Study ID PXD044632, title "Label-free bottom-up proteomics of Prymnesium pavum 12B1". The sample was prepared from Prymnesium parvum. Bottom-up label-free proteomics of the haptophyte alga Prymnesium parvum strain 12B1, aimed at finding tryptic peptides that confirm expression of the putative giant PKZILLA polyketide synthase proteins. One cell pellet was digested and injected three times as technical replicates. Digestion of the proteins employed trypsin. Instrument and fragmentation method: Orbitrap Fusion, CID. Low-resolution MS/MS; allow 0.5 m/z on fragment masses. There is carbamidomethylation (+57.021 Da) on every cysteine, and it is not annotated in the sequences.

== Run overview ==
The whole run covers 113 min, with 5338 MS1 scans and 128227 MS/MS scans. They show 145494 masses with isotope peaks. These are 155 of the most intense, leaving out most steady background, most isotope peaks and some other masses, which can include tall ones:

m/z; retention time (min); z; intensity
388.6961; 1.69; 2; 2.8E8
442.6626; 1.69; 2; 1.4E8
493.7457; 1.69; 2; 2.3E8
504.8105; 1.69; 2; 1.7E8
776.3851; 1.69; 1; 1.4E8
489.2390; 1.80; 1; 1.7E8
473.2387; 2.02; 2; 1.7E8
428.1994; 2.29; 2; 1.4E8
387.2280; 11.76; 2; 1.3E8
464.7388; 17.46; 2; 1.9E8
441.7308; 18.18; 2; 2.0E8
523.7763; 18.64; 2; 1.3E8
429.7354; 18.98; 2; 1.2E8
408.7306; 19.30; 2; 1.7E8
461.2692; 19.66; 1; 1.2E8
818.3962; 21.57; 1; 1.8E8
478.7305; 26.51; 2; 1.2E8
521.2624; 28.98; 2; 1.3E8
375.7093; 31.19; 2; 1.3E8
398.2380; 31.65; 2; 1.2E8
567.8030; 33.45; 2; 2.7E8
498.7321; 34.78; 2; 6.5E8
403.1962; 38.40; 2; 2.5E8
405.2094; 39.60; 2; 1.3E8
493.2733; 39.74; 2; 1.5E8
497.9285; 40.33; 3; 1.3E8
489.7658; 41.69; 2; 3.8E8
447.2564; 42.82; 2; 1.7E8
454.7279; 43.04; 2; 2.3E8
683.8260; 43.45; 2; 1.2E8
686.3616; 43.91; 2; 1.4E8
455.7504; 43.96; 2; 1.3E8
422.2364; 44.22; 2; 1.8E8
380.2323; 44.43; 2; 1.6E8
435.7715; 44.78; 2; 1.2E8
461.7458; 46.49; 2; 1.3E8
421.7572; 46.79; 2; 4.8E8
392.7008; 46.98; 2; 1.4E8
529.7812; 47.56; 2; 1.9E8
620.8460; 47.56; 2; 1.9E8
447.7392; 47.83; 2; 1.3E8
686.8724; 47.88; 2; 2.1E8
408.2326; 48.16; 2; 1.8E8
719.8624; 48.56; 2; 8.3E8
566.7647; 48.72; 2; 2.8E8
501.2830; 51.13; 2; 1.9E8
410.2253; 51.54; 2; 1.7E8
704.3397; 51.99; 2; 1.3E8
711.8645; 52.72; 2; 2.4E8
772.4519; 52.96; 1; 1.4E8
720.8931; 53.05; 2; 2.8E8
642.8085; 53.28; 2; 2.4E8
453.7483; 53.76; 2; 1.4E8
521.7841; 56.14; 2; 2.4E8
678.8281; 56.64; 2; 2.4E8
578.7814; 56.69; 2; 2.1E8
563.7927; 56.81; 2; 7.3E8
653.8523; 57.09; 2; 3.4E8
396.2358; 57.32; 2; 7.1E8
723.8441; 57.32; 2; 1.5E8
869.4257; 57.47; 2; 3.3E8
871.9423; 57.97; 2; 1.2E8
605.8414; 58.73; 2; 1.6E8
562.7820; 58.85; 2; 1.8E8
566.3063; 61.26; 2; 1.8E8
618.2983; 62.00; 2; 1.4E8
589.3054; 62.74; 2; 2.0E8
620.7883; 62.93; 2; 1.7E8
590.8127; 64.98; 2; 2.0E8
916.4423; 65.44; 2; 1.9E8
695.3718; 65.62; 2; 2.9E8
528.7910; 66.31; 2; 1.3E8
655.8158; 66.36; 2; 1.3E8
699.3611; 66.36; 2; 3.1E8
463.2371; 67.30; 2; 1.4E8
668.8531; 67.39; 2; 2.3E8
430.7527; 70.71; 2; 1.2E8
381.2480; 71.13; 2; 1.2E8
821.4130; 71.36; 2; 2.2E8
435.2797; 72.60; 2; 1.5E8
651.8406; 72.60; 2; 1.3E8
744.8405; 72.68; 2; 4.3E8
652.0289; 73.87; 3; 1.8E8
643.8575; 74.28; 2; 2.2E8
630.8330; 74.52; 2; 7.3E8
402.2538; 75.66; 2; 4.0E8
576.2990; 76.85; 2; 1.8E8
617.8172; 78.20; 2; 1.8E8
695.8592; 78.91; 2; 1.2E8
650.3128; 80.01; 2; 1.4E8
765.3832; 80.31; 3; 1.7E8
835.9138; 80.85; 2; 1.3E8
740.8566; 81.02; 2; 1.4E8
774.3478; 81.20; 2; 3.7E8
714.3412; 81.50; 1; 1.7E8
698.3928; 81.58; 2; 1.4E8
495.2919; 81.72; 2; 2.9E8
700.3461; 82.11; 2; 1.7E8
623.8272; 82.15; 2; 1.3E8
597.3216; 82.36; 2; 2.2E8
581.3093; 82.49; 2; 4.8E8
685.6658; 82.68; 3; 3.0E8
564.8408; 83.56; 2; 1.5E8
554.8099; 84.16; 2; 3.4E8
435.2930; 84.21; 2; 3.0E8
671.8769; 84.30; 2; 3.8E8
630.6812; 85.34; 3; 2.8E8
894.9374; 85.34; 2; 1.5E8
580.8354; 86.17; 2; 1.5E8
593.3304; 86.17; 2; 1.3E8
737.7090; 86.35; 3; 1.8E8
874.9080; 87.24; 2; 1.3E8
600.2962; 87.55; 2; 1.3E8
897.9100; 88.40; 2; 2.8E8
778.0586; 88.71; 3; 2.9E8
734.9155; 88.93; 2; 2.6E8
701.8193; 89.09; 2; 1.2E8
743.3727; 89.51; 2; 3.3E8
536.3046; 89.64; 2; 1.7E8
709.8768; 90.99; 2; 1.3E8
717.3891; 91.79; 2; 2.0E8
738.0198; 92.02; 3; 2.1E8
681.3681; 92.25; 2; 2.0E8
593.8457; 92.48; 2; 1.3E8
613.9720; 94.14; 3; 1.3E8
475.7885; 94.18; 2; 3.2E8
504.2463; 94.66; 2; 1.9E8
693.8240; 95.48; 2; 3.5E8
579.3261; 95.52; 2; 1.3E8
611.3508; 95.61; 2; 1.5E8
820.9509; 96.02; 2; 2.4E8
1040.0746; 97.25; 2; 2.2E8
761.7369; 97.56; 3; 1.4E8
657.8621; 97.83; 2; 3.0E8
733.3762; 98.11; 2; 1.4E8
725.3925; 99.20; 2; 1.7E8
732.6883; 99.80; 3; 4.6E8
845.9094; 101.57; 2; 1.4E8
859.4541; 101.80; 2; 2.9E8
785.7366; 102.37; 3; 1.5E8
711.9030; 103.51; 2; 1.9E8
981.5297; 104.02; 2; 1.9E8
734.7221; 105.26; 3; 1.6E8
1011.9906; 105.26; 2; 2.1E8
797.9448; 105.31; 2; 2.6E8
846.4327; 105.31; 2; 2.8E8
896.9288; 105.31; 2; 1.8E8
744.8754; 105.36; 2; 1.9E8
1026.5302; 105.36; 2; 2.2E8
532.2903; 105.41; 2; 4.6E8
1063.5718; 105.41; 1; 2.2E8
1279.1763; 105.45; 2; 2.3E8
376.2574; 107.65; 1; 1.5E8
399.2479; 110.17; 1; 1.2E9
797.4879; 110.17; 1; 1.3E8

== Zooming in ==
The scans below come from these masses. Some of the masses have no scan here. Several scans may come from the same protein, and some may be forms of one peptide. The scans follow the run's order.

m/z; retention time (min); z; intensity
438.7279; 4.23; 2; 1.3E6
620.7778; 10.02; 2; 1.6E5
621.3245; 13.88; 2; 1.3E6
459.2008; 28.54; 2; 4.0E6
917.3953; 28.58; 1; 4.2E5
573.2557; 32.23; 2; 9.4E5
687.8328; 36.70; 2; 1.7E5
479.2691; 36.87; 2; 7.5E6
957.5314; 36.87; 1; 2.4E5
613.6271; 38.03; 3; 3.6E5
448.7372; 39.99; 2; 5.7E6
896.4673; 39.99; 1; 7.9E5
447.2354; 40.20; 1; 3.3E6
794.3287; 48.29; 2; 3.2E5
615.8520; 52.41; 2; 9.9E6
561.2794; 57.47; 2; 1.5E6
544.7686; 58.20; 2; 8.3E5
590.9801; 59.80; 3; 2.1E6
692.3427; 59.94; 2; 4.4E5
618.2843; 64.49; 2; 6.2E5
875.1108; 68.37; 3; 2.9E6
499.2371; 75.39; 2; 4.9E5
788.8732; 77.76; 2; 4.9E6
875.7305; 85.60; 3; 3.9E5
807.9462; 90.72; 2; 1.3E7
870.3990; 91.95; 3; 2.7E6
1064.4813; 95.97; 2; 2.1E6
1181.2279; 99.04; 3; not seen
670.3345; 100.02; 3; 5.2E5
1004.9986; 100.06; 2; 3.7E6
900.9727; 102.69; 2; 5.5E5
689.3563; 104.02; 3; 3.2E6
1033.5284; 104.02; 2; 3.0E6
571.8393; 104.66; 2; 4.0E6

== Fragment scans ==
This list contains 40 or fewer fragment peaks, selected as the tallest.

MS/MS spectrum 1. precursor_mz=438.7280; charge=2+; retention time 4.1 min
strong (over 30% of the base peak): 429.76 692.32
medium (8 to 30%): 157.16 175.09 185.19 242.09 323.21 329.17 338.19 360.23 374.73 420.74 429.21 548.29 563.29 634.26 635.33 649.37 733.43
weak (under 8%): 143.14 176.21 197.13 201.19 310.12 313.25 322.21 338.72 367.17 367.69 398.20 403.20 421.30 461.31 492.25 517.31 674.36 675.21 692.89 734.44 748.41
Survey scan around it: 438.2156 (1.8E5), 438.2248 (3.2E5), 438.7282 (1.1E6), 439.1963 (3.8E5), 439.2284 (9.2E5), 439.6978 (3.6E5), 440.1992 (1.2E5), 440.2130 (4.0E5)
Candidates:
- AIGSSTGQR (prob. 0.99)
Annotated peaks: a(2) or y(1)-H2O (157.16), y(1) (175.09), b(2) (185.19), b(3) (242.09), b(4) (329.17), y(3) (360.23), b(5)-H2O (398.20), y(8)(2+) (403.20), prec-H2O(2+) (429.76), y(4) (461.31), b(6) (517.31), y(5) (548.29), y(6) (635.33), y(7)-NH3 (675.21), y(7) (692.32)

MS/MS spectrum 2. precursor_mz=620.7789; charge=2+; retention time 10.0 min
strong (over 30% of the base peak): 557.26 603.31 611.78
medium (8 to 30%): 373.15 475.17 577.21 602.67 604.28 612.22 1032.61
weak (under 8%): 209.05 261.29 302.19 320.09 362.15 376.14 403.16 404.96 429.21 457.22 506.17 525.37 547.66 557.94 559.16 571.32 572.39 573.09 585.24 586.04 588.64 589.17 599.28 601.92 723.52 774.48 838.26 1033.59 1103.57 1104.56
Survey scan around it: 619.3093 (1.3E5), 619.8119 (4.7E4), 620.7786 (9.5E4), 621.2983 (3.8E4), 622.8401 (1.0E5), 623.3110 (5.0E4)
Candidates:
- HAEEGQADVER (prob. 0.99)
Annotated peaks: b(2) (209.05), b(3)-H2O (320.09), y(3) (403.16), b(5)-H2O (506.17), y(5)-H2O (571.32), y(5) (589.17), prec-H2O(2+) (611.78), y(7) (774.48), b(8) (838.26), y(9) (1032.61), y(9)+i (1033.59), y(10) (1103.57), y(10)+i (1104.56)

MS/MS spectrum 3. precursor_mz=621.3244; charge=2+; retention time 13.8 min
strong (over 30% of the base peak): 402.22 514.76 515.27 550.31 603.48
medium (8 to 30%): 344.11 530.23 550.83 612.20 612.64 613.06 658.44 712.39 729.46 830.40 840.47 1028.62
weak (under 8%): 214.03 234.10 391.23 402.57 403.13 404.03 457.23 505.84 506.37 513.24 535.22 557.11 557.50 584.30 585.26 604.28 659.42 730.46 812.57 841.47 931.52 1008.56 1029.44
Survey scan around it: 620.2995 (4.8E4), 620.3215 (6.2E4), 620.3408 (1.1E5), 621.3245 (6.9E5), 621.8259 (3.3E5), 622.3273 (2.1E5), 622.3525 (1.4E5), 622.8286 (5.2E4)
Candidates:
- AAAPTTAQQPASK (prob. 0.99)
Annotated peaks: b(3) (214.03), y(2) (234.10), y(4) (402.22), y(9)-H2O(2+) (457.23), y(10)-H2O(2+) (505.84), y(10)(2+) (514.76), y(5) (530.23), y(11)(2+) (550.31), b(7) (584.30), prec-H2O(2+) (612.64), y(6) (658.44), y(6)+i (659.42), b(8) (712.39), y(7) (729.46), y(7)+i (730.46), y(8) (830.40), b(9) (840.47), b(9)+i (841.47), y(9) (931.52), b(11) (1008.56), y(10) (1028.62), y(10)+i (1029.44)

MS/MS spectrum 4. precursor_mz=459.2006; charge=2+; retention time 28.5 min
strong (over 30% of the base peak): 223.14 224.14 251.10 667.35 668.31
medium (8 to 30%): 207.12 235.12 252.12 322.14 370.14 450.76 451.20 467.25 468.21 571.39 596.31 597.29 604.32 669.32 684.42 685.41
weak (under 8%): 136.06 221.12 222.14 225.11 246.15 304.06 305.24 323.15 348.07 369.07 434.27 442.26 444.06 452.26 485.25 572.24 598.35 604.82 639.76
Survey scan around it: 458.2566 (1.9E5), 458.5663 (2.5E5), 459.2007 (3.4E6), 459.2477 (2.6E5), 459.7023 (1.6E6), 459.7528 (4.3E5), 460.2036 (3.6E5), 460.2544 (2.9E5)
Candidates:
- SYAEYER (prob. 0.98)
Annotated peaks: Imm-Y (136.06), a(2) (223.14), b(2) (251.10), b(3) (322.14), b(4) (451.20), b(4)+i (452.26), y(3) (467.25), y(4) (596.31), y(5) (667.35)

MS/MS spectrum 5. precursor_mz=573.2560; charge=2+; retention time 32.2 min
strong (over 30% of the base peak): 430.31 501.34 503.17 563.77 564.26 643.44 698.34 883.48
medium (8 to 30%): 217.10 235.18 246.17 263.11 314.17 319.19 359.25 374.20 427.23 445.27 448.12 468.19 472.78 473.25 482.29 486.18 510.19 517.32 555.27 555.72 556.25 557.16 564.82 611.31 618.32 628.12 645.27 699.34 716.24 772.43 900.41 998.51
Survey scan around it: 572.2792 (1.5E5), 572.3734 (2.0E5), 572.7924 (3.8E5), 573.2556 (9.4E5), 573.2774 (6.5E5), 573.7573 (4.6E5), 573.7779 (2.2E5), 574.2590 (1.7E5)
Candidates:
- FDGQSEYTAK (prob. 0.99)
Annotated peaks: a(2) (235.18), b(2) (263.11), y(3) (319.19), b(4)-H2O (430.31), b(4) (448.12), y(4) (482.29), prec-H2O(2+) (564.26), y(5) (611.31), y(6) (698.34), y(6)+i (699.34), y(8) (883.48), a(8) (900.41), y(9) (998.51)

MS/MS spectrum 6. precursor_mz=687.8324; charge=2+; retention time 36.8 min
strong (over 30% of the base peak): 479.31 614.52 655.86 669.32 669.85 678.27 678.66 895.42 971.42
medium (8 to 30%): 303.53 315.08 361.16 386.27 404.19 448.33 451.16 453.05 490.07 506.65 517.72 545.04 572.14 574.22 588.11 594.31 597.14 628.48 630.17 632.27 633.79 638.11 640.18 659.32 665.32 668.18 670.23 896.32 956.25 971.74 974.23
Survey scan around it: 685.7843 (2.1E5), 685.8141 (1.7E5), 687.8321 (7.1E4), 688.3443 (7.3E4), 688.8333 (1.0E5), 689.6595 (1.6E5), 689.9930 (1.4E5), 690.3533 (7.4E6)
Candidates:
- AGQM[Oxidation]PLETEQVR (prob. 0.55)
- WKPTDDDATVAR (prob. 0.05)
- anything else (prob. 0.40)
Different peptides fit this precursor.
Annotated peaks, taking the likeliest candidate: b(4)-H2O (386.27), b(4) (404.19), b(6) (614.52), y(5) (632.27), prec-H2O(2+) (678.66), y(8) (971.42)

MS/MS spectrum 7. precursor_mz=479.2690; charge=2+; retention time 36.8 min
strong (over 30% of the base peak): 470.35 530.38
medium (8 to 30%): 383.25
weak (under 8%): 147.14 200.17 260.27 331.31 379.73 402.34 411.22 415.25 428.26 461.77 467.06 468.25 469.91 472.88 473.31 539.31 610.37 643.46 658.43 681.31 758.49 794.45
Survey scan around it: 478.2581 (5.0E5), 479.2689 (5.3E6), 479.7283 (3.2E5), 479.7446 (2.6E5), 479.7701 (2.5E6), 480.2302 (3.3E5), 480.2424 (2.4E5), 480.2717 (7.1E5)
Candidates:
- QADIGAAAIK (prob. 0.99)
Annotated peaks: y(1) (147.14), b(2) (200.17), y(2) (260.27), y(3) (331.31), y(4) (402.34), b(4)-NH3 (411.22), b(4) (428.26), b(5)-NH3 (468.25), prec-H2O(2+) (470.35), y(5) (473.31), y(6) (530.38), b(6)-NH3 (539.31), b(7)-NH3 (610.37), b(8)-NH3 (681.31), y(8) (758.49), b(9)-NH3 (794.45)

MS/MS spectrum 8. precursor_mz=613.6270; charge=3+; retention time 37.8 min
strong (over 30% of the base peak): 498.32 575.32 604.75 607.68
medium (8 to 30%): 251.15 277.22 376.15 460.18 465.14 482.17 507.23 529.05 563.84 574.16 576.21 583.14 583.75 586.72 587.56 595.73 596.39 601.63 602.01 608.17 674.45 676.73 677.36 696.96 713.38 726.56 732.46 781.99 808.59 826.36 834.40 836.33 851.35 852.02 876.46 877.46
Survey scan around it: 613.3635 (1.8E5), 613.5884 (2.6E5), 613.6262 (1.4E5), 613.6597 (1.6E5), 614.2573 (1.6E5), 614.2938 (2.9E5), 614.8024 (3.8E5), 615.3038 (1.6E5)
Candidates:
- HSYVPELHGSGTTNPSR (prob. 0.99)
Annotated peaks: b(8)(2+) (482.17), y(10)-H2O(2+) (498.32), y(10)(2+) (507.23), y(11)(2+) (563.84), y(5) or b(11)-H2O(2+) (574.16), b(11)(2+) (583.14), prec-H2O(3+) (607.68), y(13)(2+) (676.73), b(6) (713.38), y(14)(2+) (726.56), y(7) (732.46), b(7) (826.36), y(16)(2+) (851.35), y(9) (876.46), y(9)+i (877.46)

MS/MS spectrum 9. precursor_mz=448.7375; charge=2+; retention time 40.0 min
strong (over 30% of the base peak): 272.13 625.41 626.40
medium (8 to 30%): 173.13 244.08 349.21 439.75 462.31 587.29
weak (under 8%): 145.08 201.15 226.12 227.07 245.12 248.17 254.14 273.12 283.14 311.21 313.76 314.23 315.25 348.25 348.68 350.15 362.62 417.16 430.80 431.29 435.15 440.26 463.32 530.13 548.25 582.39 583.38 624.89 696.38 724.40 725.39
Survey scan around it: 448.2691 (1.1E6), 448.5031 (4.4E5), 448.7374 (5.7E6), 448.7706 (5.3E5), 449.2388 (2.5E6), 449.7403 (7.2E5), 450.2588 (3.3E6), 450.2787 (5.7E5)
Candidates:
- DGVYLTTK (prob. 0.99)
Annotated peaks: a(2) (145.08), b(2) (173.13), a(3) (244.08), y(2) (248.17), b(3)-H2O (254.14), b(3) (272.13), y(3) (349.21), y(3)+i (350.15), b(4)-H2O (417.16), b(4) (435.15), prec-H2O(2+) (439.75), y(4) (462.31), y(4)+i (463.32), b(5) (548.25), y(5) (625.41), y(5)+i (626.40), y(6) (724.40), y(6)+i (725.39)

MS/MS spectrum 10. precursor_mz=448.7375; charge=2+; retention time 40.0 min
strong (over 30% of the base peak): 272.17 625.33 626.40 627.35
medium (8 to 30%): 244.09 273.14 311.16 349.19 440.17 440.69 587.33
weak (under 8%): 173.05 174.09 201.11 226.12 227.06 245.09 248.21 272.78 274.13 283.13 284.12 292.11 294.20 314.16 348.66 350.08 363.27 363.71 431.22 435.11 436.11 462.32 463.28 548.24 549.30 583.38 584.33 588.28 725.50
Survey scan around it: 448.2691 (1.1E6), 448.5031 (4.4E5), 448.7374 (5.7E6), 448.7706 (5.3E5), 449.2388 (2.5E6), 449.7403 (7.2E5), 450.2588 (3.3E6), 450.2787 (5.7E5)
The same precursor as scan 9 and at about the same time. The peaks in common include that scan's b(2), b(3), b(4), b(5), y(2), y(3), y(4) and y(5).
Candidates:
- DGVYLTTK (prob. 0.99)
Annotated peaks: b(2) (173.05), a(3) (244.09), y(2) (248.21), b(3) (272.17), y(3) (349.19), b(4) (435.11), prec-NH3(2+) (440.69), y(4) (462.32), b(5) (548.24), y(5) (625.33)

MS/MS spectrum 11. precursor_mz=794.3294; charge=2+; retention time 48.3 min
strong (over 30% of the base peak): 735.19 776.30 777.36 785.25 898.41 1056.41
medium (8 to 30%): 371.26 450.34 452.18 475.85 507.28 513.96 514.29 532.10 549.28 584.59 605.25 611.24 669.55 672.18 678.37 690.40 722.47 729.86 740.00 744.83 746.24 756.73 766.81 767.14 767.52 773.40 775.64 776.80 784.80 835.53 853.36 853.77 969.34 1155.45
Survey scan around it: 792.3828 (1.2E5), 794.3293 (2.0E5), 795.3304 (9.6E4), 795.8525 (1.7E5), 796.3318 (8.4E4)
Candidates:
- ATEMVSAYGEDDSGR (prob. 0.99)
Annotated peaks: b(5)-H2O (514.29), b(5) or y(5)-NH3 (532.10), y(5) (549.28), b(7)-H2O (672.18), y(6) (678.37), b(7) (690.40), y(7) (735.19), prec-H2O(2+) (785.25), b(8) (853.36), y(8) (898.41), y(9) (969.34), y(10) (1056.41), y(11) (1155.45)

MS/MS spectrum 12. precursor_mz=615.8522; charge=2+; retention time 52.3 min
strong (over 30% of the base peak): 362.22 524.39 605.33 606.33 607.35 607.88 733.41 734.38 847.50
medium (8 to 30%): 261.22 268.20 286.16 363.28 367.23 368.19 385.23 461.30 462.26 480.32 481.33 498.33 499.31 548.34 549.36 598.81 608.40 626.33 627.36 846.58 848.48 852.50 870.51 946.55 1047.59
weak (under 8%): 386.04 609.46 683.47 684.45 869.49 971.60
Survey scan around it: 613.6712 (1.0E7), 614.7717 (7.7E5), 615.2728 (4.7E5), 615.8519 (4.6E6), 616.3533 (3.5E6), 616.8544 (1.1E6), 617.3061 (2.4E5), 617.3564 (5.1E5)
Candidates:
- ALTVIQGSVTNK (prob. 0.99)
Annotated peaks: y(2) (261.22), b(3)-H2O (268.20), b(3) (286.16), y(3) (362.22), b(4)-H2O (367.23), b(4) (385.23), b(4)+i (386.04), y(4) (461.30), b(5)-H2O (480.32), b(5)-NH3 (481.33), b(5) (498.33), y(5) (548.34), y(6) (605.33), b(6) (626.33), b(7) (683.47), y(7) (733.41), y(8) (846.58), b(9)-NH3 (852.50), b(9) (869.49)

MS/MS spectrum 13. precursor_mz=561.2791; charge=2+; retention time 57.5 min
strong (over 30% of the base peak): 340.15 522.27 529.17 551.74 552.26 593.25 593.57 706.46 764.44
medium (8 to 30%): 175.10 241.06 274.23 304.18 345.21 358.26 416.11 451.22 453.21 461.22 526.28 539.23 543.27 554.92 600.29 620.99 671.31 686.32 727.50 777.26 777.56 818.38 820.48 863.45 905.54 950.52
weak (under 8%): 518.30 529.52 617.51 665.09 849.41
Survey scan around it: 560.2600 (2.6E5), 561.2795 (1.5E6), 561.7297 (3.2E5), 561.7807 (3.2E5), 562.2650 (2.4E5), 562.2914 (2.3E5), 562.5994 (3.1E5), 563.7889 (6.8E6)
Candidates:
- SEQAIAAFER (prob. 0.99)
Annotated peaks: y(1) (175.10), y(2) (304.18), b(3) (345.21), b(4) (416.11), y(3) (451.22), y(8)(2+) (453.21), y(4) (522.27), b(5) (529.17), prec-H2O(2+) (552.26), y(5) (593.25), b(6) (600.29), b(7) (671.31), y(6) (706.46), y(7) (777.26), b(8) (818.38), y(8) (905.54)

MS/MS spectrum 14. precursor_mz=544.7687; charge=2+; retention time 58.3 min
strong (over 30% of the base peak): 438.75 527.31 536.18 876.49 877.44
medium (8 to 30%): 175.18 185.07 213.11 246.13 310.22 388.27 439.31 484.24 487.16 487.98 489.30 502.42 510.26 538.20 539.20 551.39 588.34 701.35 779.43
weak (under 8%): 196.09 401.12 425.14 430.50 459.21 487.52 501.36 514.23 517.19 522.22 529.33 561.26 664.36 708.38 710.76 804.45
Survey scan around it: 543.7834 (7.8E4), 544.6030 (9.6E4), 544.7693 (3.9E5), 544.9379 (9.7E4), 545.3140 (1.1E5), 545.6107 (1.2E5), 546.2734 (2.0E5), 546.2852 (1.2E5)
Candidates:
- DPPDLYAAAR (prob. 0.99)
Annotated peaks: y(1) (175.18), a(2) (185.07), b(2)-NH3 (196.09), b(2) (213.11), y(2) (246.13), b(3) (310.22), y(4) (388.27), b(4) (425.14), y(8)(2+) (438.75), y(9)(2+) (487.52), a(5) (510.26), prec-H2O(2+) (536.18), b(5) (538.20), b(5)+i (539.20), y(5) (551.39), y(6) (664.36), b(6) (701.35), y(7) (779.43), y(8) (876.49), y(8)+i (877.44)

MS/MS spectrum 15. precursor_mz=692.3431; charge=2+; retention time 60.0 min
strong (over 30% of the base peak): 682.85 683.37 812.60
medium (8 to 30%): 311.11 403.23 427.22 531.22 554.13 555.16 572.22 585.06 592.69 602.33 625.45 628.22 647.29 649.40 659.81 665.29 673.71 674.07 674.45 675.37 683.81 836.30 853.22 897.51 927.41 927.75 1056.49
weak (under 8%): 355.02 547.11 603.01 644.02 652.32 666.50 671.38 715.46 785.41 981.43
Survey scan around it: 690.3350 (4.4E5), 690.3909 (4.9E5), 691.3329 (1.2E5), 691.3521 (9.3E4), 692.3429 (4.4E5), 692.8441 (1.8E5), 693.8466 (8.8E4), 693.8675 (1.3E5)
Candidates:
- QAQEDPLAQVER (prob. 0.99)
Annotated peaks: b(3)-NH3 (311.11), y(3) (403.23), y(4) (531.22), b(5)-H2O (554.13), b(5)-NH3 (555.16), b(5) (572.22), y(10)(2+) (592.69), y(5) (602.33), y(11)(2+) (628.22), b(6)-NH3 (652.32), prec-H2O(2+) (683.37), y(6) (715.46), y(7) (812.60), b(8)-NH3 (836.30), b(8) (853.22), y(8) (927.41), b(9) (981.43), y(9) (1056.49)

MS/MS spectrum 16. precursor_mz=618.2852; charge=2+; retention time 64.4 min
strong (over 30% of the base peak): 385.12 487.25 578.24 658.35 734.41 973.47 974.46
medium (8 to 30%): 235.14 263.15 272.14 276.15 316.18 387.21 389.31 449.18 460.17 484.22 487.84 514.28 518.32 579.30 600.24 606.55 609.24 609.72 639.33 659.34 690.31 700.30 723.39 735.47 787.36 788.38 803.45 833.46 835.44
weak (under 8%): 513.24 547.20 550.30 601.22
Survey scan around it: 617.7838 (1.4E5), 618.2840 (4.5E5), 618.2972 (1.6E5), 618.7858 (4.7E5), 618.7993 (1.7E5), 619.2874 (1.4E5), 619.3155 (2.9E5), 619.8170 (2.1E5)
Candidates:
- VYWEPDEAAR (prob. 0.90)
Annotated peaks: a(2) (235.14), b(2) (263.15), b(3) (449.18), y(8)(2+) (487.25), a(4) (550.30), b(4) (578.24), b(4)+i (579.30), prec-H2O(2+) (609.24), y(6) (658.35), y(6)+i (659.34), y(7) (787.36), y(7)+i (788.38), y(8) (973.47), y(8)+i (974.46)

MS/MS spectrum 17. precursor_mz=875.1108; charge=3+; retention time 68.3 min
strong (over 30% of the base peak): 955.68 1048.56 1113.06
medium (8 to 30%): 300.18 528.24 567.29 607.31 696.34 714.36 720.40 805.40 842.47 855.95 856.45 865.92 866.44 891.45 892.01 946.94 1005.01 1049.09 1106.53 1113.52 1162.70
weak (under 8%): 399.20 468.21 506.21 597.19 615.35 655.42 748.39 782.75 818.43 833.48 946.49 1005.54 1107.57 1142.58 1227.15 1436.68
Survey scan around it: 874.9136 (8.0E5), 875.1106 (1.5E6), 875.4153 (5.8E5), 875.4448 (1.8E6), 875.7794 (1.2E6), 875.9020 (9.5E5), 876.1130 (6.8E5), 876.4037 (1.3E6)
Candidates:
- VAEVESVQATNSVIQLHGGGTTNPSK (prob. 0.99)
Annotated peaks: b(3) (300.18), b(4) (399.20), b(5) (528.24), b(6) (615.35), y(13)(2+) (655.42), b(7)-H2O (696.34), b(7) (714.36), y(15)(2+) (748.39), y(16)(2+) (805.40), y(9) (818.43), b(8) (842.47), y(17)(2+) (855.95), y(18)(2+) (891.45), y(19)-H2O(2+) (946.49), y(19)(2+) (955.68), y(20)(2+) (1005.01), y(21)(2+) (1048.56), y(22)(2+) (1113.06), y(23)(2+) (1162.70), y(24)(2+) (1227.15)

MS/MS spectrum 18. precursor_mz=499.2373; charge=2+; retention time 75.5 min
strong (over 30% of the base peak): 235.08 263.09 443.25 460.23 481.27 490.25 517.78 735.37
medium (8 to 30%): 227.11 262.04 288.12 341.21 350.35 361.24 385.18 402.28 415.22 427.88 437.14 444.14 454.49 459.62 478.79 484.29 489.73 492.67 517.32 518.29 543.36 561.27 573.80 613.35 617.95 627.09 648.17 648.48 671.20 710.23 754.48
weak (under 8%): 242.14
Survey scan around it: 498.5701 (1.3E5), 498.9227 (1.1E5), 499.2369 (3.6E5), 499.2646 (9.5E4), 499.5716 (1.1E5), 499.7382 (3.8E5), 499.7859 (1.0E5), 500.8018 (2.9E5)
Candidates:
- DFSSTVWR (prob. 0.85)
- anything else (prob. 0.15)
Annotated peaks: a(2) (235.08), b(2) (263.09), y(2) (361.24), b(4) (437.14), y(3)-NH3 (443.25), y(3) (460.23), prec-H2O(2+) (490.25), y(4) (561.27), y(5) (648.48), y(6) (735.37)

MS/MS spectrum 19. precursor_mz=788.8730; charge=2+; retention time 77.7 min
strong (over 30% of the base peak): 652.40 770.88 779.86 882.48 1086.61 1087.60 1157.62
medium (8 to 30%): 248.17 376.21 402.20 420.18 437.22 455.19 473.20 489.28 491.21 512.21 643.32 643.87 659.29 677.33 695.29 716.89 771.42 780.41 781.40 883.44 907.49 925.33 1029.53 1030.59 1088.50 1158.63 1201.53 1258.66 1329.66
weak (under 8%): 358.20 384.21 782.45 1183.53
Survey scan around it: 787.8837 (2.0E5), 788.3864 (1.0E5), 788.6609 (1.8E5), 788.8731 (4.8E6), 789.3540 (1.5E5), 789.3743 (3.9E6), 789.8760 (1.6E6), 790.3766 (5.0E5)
Candidates:
- GSSSTAGFTEYLQTK (prob. 0.99)
Annotated peaks: y(2) (248.17), y(3)-H2O (358.20), y(3) (376.21), b(5)-H2O (402.20), b(5) (420.18), b(6)-H2O (473.20), y(4) (489.28), b(6) (491.21), y(5) (652.40), b(8)-H2O (677.33), b(8) (695.29), y(13)(2+) (716.89), prec-H2O(2+) (779.86), y(6) (781.40), y(6)+i (782.45), y(7) (882.48), y(7)+i (883.44), b(10)-H2O (907.49), b(10) (925.33), y(8) (1029.53), y(8)+i (1030.59), y(9) (1086.61), y(9)+i (1087.60), b(11) (1088.50), y(10) (1157.62), y(10)+i (1158.63), b(12)-H2O (1183.53), b(12) (1201.53), y(11) (1258.66), b(13) (1329.66)

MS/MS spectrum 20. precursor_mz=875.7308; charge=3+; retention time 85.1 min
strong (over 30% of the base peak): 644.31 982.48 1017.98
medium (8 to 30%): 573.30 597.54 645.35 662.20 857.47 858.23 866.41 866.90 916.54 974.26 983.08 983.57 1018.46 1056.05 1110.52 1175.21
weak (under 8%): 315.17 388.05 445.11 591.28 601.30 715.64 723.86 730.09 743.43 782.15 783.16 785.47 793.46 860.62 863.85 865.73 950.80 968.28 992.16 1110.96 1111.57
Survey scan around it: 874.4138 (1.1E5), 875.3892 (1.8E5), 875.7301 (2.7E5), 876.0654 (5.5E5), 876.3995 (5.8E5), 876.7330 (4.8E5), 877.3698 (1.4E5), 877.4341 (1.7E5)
Candidates:
- EFEGQAPSYTSLNHFGSGDIPM[Oxidation]PK (prob. 0.90)
Annotated peaks: b(3)-H2O (388.05), b(4)-H2O (445.11), b(5)-H2O (573.30), b(5) (591.28), b(6)-H2O (644.31), b(6)-H2O+i (645.35), b(6) (662.20), y(18)(2+) (982.48), y(19)(2+) (1017.98), b(10) or y(21)(2+) (1110.52), y(22)(2+) (1175.21)

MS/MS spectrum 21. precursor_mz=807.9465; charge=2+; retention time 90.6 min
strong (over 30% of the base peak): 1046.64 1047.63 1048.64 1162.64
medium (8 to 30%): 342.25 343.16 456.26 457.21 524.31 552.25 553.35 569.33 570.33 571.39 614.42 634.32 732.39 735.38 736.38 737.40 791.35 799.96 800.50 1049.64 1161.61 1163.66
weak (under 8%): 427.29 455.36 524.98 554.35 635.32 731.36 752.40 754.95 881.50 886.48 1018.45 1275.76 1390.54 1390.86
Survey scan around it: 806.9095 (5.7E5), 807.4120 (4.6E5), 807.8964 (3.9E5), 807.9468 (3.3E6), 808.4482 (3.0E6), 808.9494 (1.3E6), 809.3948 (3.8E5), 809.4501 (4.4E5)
Candidates:
- ILDLNPTLTATSDIK (prob. 0.90)
Annotated peaks: b(3) (342.25), a(4) (427.29), b(4) (455.36), b(5)-NH3 (552.25), b(5) (569.33), y(6) (634.32), y(7) (735.38), y(10) (1046.64)

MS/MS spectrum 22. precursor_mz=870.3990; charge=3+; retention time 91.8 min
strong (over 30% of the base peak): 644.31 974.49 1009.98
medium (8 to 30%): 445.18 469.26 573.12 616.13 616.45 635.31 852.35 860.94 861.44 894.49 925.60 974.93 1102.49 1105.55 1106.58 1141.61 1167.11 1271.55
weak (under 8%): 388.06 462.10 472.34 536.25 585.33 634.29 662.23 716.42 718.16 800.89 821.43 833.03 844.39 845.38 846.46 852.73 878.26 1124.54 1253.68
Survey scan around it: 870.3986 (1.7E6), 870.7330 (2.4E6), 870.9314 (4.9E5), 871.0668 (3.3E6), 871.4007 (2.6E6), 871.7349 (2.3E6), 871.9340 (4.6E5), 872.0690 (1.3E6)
Relative to scan 20, the neutral mass is about 16.00 Da lighter. The peaks in common include that scan's b(6). Moved by the same mass, divided by the ion's charge: scan 20's y(18)(2+) to 974.49, y(19)(2+) to 1009.98, y(22)(2+) to 1167.11.
Candidates:
- EFEGQAPSYTSLNHFGSGDIPMPK (prob. 0.90)
Annotated peaks: b(3)-H2O (388.06), b(4)-H2O (445.18), y(4) (472.34), b(5)-H2O (573.12), y(5) (585.33), a(6) (634.29), b(6)-H2O or y(18)-H2O(3+) (644.31), b(6) (662.23), y(20)(3+) (716.42), y(15)(2+) (800.89), y(8) (844.39), y(18)(2+) (974.49), y(19)(2+) (1009.98), y(21)(2+) (1102.49), y(22)(2+) (1167.11)

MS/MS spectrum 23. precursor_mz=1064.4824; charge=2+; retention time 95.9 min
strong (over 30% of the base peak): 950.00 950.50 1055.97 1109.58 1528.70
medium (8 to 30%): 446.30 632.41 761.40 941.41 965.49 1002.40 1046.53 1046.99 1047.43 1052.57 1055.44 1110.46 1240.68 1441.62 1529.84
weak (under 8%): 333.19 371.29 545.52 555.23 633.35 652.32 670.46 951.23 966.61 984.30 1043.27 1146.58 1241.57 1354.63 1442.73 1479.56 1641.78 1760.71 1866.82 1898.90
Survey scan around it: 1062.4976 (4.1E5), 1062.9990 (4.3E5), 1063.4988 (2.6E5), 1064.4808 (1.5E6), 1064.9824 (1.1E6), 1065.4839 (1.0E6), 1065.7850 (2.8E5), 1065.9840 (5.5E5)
Candidates:
- QTPCISSNMGSGFESVLADK (prob. 0.99)
Annotated peaks: y(3) (333.19), y(4) (446.30), y(5) (545.52), y(11)(2+) (555.23), y(6) (632.41), y(6)+i (633.35), b(6)-NH3 (670.46), y(7) (761.40), y(18)-H2O(2+) or y(18)-NH3(2+) (941.41), y(18)(2+) (950.00), y(9) (965.49), y(9)+i (966.61), b(9)-NH3 (1002.40), y(10) (1052.57), prec-H2O(2+) (1055.97), y(11) (1109.58), y(11)+i (1110.46), b(11)-NH3 (1146.58), y(12) (1240.68), y(12)+i (1241.57), y(13) (1354.63), y(14) (1441.62), y(14)+i (1442.73), b(14)-NH3 (1479.56), y(15) (1528.70), y(15)+i (1529.84), y(16) (1641.78), b(18) (1866.82), y(18) (1898.90)

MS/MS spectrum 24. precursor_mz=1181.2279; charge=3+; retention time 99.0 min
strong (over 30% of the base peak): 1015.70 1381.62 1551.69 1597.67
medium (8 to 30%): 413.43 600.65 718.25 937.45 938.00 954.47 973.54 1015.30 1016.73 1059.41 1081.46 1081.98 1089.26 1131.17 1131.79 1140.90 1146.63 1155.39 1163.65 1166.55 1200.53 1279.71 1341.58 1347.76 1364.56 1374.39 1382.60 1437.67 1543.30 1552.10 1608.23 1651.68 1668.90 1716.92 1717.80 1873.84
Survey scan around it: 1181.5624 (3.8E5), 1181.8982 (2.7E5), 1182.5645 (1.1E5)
Candidates:
- ANAALPMSDNPEGLSEAPTNTLFGQPASANAATGQK (prob. 0.90)
Annotated peaks: y(19)(2+) (937.45), y(11) (1015.70), y(11)+i (1016.73), y(22)(2+) (1081.46), b(22)-H2O(2+) (1089.26), y(24)(2+) (1166.55), y(13) (1200.53), y(14) (1347.76), b(14)-NH3 (1364.56), b(14) (1381.62), b(14)+i (1382.60), y(29)(2+) (1437.67), y(31)(2+) (1551.69), b(16) (1597.67), y(32)(2+) (1608.23), b(17)-NH3 (1651.68), b(17) (1668.90), y(19) (1873.84)

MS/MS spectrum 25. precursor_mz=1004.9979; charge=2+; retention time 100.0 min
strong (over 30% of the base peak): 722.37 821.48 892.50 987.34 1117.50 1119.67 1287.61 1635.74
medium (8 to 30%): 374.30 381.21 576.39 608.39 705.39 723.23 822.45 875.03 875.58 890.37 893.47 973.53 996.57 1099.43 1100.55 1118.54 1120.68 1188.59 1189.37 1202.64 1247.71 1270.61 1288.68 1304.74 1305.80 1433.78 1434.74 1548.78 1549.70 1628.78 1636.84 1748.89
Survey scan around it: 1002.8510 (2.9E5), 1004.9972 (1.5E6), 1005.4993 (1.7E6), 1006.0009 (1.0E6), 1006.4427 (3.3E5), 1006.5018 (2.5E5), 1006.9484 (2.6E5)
Candidates:
- M[Oxidation]LLSDEGQNLAVNNLFSK (prob. 0.99)
Annotated peaks: b(3) (374.30), y(3) (381.21), b(5) (576.39), y(5) (608.39), b(6) or y(6)-NH3 (705.39), y(6) (722.37), y(6)+i (723.23), y(7) (821.48), y(7)+i (822.45), y(16)(2+) (875.03), b(8) (890.37), y(8) (892.50), y(8)+i (893.47), b(9)-NH3 (987.34), b(10)-H2O (1099.43), b(10)-NH3 (1100.55), b(10) (1117.50), b(10)+i (1118.54), y(10) (1119.67), y(10)+i (1120.68), b(11) (1188.59), y(11) (1247.71), b(12)-NH3 (1270.61), b(12) (1287.61), b(12)+i (1288.68), y(12) (1304.74), y(12)+i (1305.80), y(13) (1433.78), y(13)+i (1434.74), y(14) (1548.78), y(14)+i (1549.70), b(15) (1628.78), y(15) (1635.74), y(15)+i (1636.84), y(16) (1748.89)

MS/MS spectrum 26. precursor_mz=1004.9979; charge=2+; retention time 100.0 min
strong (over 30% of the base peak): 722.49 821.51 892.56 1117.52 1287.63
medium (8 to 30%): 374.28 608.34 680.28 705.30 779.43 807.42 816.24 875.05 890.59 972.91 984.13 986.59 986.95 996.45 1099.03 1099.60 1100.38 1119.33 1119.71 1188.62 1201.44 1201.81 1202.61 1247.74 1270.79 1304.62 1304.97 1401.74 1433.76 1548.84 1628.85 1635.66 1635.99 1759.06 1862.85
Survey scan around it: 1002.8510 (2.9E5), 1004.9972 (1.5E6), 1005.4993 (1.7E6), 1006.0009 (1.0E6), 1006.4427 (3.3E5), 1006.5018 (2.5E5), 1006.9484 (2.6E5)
Same precursor as scan 25 and at about the same time. Recurring here: that scan's y(8), y(10), y(11), y(12), y(13), y(14), y(15) and y(16)(2+).
Candidates:
- M[Oxidation]LLSDEGQNLAVNNLFSK (prob. 0.99)
Annotated peaks: b(3) (374.28), y(5) (608.34), b(6) (705.30), y(6) (722.49), y(7) (821.51), y(16)(2+) (875.05), b(8) (890.59), y(8) (892.56), b(10)-H2O (1099.60), b(10) (1117.52), y(10) (1119.71), b(11) (1188.62), y(11) (1247.74), b(12) (1287.63), y(12) (1304.62), b(13) (1401.74), y(13) (1433.76), y(14) (1548.84), b(15) (1628.85), y(15) (1635.99), b(17) (1862.85)

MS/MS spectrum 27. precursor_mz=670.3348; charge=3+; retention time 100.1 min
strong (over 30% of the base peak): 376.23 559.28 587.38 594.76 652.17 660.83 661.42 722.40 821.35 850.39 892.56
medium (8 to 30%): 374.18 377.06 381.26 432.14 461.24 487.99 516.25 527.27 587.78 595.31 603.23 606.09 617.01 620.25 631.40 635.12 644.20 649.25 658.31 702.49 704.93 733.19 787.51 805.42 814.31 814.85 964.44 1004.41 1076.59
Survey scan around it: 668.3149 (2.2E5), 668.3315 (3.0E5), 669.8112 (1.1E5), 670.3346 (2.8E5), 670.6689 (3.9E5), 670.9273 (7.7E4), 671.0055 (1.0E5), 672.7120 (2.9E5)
The same neutral mass as scan 25, in a different charge state and at about the same time. Recurring here: scan 25's b(3), y(3), y(6), y(7) and y(8).
Candidates:
- M[Oxidation]LLSDEGQNLAVNNLFSK (prob. 0.90)
Annotated peaks: b(3) (374.18), y(3) (381.26), b(4) (461.24), b(10)(2+) (559.28), b(11)(2+) (594.76), y(6) (722.40), b(15)(2+) (814.85), y(7) (821.35), y(8) (892.56), b(9) (1004.41)

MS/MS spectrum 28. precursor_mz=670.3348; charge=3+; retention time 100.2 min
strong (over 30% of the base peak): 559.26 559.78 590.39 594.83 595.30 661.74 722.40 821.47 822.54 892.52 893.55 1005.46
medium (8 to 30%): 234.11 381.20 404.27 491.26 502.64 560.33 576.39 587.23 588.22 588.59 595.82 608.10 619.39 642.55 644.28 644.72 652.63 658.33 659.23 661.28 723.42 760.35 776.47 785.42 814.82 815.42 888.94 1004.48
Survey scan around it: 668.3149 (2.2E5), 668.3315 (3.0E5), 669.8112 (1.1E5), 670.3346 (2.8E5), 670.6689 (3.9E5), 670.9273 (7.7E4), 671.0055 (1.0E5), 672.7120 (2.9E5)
The same precursor as scan 27 and at about the same time. Recurring here: that scan's b(9), b(10)(2+), b(11)(2+), b(15)(2+), y(3), y(6), y(7) and y(8).
Candidates:
- M[Oxidation]LLSDEGQNLAVNNLFSK (prob. 0.99)
Annotated peaks: y(2) (234.11), y(3) (381.20), b(9)(2+) (502.64), b(10)(2+) (559.26), b(5) (576.39), y(5)-H2O (590.39), b(11)(2+) (594.83), y(6) (722.40), y(6)+i (723.42), b(15)(2+) (814.82), y(7) (821.47), y(8) (892.52), b(9) (1004.48), y(9) (1005.46)

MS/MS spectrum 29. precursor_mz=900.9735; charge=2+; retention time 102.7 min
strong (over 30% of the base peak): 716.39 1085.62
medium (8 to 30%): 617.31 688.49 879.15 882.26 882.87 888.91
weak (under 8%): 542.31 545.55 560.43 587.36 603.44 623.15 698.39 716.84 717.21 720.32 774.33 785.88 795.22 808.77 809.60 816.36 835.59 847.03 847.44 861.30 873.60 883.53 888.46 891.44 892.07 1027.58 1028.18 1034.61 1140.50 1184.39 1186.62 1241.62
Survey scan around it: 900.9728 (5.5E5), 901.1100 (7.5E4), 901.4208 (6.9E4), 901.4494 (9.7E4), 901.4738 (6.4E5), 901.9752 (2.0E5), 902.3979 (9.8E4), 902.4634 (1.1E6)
Candidates:
- IVFAEGVPDVGGDSGLLR (prob. 0.90)
Annotated peaks: b(5)-H2O (542.31), y(5) (545.55), b(5) (560.43), b(6) (617.31), a(7) (688.49), b(7)-H2O (698.39), b(7) (716.39), y(8) (774.33), y(9) (873.60), prec-H2O(2+) (892.07), b(10) (1027.58), y(11) (1085.62), y(13) (1241.62)

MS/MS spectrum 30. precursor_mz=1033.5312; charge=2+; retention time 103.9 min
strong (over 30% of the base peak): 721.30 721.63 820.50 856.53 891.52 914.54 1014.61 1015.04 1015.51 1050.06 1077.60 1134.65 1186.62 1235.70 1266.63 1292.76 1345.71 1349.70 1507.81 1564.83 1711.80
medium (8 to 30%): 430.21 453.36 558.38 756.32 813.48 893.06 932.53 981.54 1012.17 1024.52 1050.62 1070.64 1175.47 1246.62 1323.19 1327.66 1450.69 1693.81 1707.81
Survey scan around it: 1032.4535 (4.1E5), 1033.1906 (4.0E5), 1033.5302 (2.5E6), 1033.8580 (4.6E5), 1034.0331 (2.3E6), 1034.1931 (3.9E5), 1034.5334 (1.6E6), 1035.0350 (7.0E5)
Candidates:
- ALAVFGGTGGTGGEAVYQALAR (prob. 0.99)
Annotated peaks: y(4) (430.21), y(5) (558.38), y(6) (721.30), b(9)-H2O (756.32), b(10)-H2O (813.48), y(7) (820.50), y(18)(2+) (856.53), y(8) (891.52), b(11)-H2O (914.54), b(11) (932.53), prec-H2O(2+) (1024.52), y(10) (1077.60), y(11) (1134.65), b(14) (1175.47), y(12) (1235.70), b(15) (1246.62), y(13) (1292.76), b(16)-H2O (1327.66), b(16) (1345.71), y(14) (1349.70), y(15) (1450.69), y(16) (1507.81), y(17) (1564.83), y(18)-H2O (1693.81), b(19) (1707.81), y(18) (1711.80)

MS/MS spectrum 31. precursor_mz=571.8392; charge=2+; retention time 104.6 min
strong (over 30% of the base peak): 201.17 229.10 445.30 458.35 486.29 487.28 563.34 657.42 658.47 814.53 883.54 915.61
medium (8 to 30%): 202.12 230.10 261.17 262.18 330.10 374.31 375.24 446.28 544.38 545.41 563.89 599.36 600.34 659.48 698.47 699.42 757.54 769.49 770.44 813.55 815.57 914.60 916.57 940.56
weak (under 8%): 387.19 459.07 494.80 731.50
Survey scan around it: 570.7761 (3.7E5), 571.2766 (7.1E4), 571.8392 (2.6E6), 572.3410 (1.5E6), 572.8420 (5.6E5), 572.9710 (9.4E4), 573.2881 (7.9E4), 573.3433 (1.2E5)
Candidates:
- DITGVIVALGGK (prob. 0.99)
Annotated peaks: a(2) (201.17), b(2) (229.10), y(3) (261.17), b(3) (330.10), y(4) (374.31), b(4) (387.19), y(5) (445.30), b(5) (486.29), y(6) (544.38), prec-H2O(2+) (563.34), b(6) (599.36), y(7) (657.42), b(7) (698.47), b(8) (769.49), y(9) (813.55), y(10) (914.60)

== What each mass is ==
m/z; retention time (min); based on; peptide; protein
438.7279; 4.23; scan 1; AIGSSTGQR; PBP domain-containing protein (A0AB34J9D1)
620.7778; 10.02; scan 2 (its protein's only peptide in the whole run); HAEEGQADVER; GrpE protein homolog (A0AB34IXJ7) (rests on one peptide)
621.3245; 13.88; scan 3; AAAPTTAQQPASK; Ribosomal L1 domain-containing protein 1 (A0AB34IFL0)
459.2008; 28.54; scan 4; SYAEYER; PBP domain-containing protein (A0AB34J9D1)
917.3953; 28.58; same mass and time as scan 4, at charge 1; SYAEYER; PBP domain-containing protein (A0AB34J9D1)
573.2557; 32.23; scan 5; FDGQSEYTAK; Uncharacterized protein (A0AB34JYP3)
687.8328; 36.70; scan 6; AGQM[Oxidation]PLETEQVR (uncertain); Ribosomal L1 domain-containing protein 1 (A0AB34IFL0), if the peptide is right
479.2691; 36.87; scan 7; QADIGAAAIK; PBP domain-containing protein (A0AB34J9D1)
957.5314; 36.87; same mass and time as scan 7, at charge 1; QADIGAAAIK; PBP domain-containing protein (A0AB34J9D1)
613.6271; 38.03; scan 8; HSYVPELHGSGTTNPSR; PBP domain-containing protein (A0AB34J9D1)
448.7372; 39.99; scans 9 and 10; DGVYLTTK; PBP domain-containing protein (A0AB34J9D1)
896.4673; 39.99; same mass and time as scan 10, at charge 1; DGVYLTTK; PBP domain-containing protein (A0AB34J9D1)
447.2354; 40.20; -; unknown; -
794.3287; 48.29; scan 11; ATEMVSAYGEDDSGR; PUM-HD domain-containing protein (A0AB34ISI4)
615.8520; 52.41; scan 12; ALTVIQGSVTNK; NAD(P)-binding domain-containing protein (A0AB34JHZ1)
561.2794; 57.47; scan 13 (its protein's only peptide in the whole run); SEQAIAAFER; Uncharacterized protein (A0AB34JH58) (rests on one peptide)
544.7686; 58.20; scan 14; DPPDLYAAAR; Alkaline phosphatase (A0AB34J300)
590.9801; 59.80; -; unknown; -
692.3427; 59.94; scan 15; QAQEDPLAQVER; Alkaline phosphatase (A0AB34J300)
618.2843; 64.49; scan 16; VYWEPDEAAR; Uncharacterized protein (A0AB34JYP3)
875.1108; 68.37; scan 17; VAEVESVQATNSVIQLHGGGTTNPSK; PBP domain-containing protein (A0AB34J9D1)
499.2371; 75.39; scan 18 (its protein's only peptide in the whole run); DFSSTVWR; Methyltransferase domain-containing protein (A0AB34IHR4) (rests on one peptide)
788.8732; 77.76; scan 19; GSSSTAGFTEYLQTK; PBP domain-containing protein (A0AB34J9D1)
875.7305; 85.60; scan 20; EFEGQAPSYTSLNHFGSGDIPM[Oxidation]PK; PBP domain-containing protein (A0AB34J9D1)
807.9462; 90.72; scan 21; ILDLNPTLTATSDIK; PBP domain-containing protein (A0AB34J9D1)
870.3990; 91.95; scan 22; EFEGQAPSYTSLNHFGSGDIPMPK; PBP domain-containing protein (A0AB34J9D1)
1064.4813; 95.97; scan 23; QTPCISSNMGSGFESVLADK; NAD(P)-binding domain-containing protein (A0AB34JHZ1)
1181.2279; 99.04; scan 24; ANAALPMSDNPEGLSEAPTNTLFGQPASANAATGQK; PUM-HD domain-containing protein (A0AB34ISI4)
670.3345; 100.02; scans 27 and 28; M[Oxidation]LLSDEGQNLAVNNLFSK; PBP domain-containing protein (A0AB34J9D1)
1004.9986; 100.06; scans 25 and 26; M[Oxidation]LLSDEGQNLAVNNLFSK; PBP domain-containing protein (A0AB34J9D1)
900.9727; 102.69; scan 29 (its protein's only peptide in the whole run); IVFAEGVPDVGGDSGLLR; Rab-GAP TBC domain-containing protein (A0AB34IDK7) (rests on one peptide)
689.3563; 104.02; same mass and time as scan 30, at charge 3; ALAVFGGTGGTGGEAVYQALAR; NAD(P)-binding domain-containing protein (A0AB34JHZ1)
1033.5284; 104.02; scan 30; ALAVFGGTGGTGGEAVYQALAR; NAD(P)-binding domain-containing protein (A0AB34JHZ1)
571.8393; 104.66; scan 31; DITGVIVALGGK; NAD(P)-binding domain-containing protein (A0AB34JHZ1)

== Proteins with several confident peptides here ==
- Scans 1, 4, 7, 8, 9, 10, 17, 19, 20, 21, 22, 25, 26, 27 and 28: 10 peptides of PBP domain-containing protein (AB1Y20_002553, A0AB34J9D1). These scans cover residues 18-34, 170-184, 245-262, 324-341, 389-395, 416-441, 464-496 and 557-571 of its 890 residues.
- Scans 5 and 16: 2 peptides of Uncharacterized protein (AB1Y20_020663, A0AB34JYP3). These scans cover residues 21-30 and 211-220 of its 358 residues.
- Scans 11 and 24: 2 peptides of PUM-HD domain-containing protein (AB1Y20_010792, A0AB34ISI4). These scans cover residues 21-56 and 530-544 of its 634 residues.
- Scans 12, 23, 30 and 31: 4 peptides of NAD(P)-binding domain-containing protein (AB1Y20_022164, A0AB34JHZ1). These scans cover residues 40-61, 94-105, 116-127 and 256-275 of its 283 residues.
- Scans 14 and 15: 2 peptides of Alkaline phosphatase (AB1Y20_005855, A0AB34J300). These scans cover residues 299-310 and 384-393 of its 654 residues.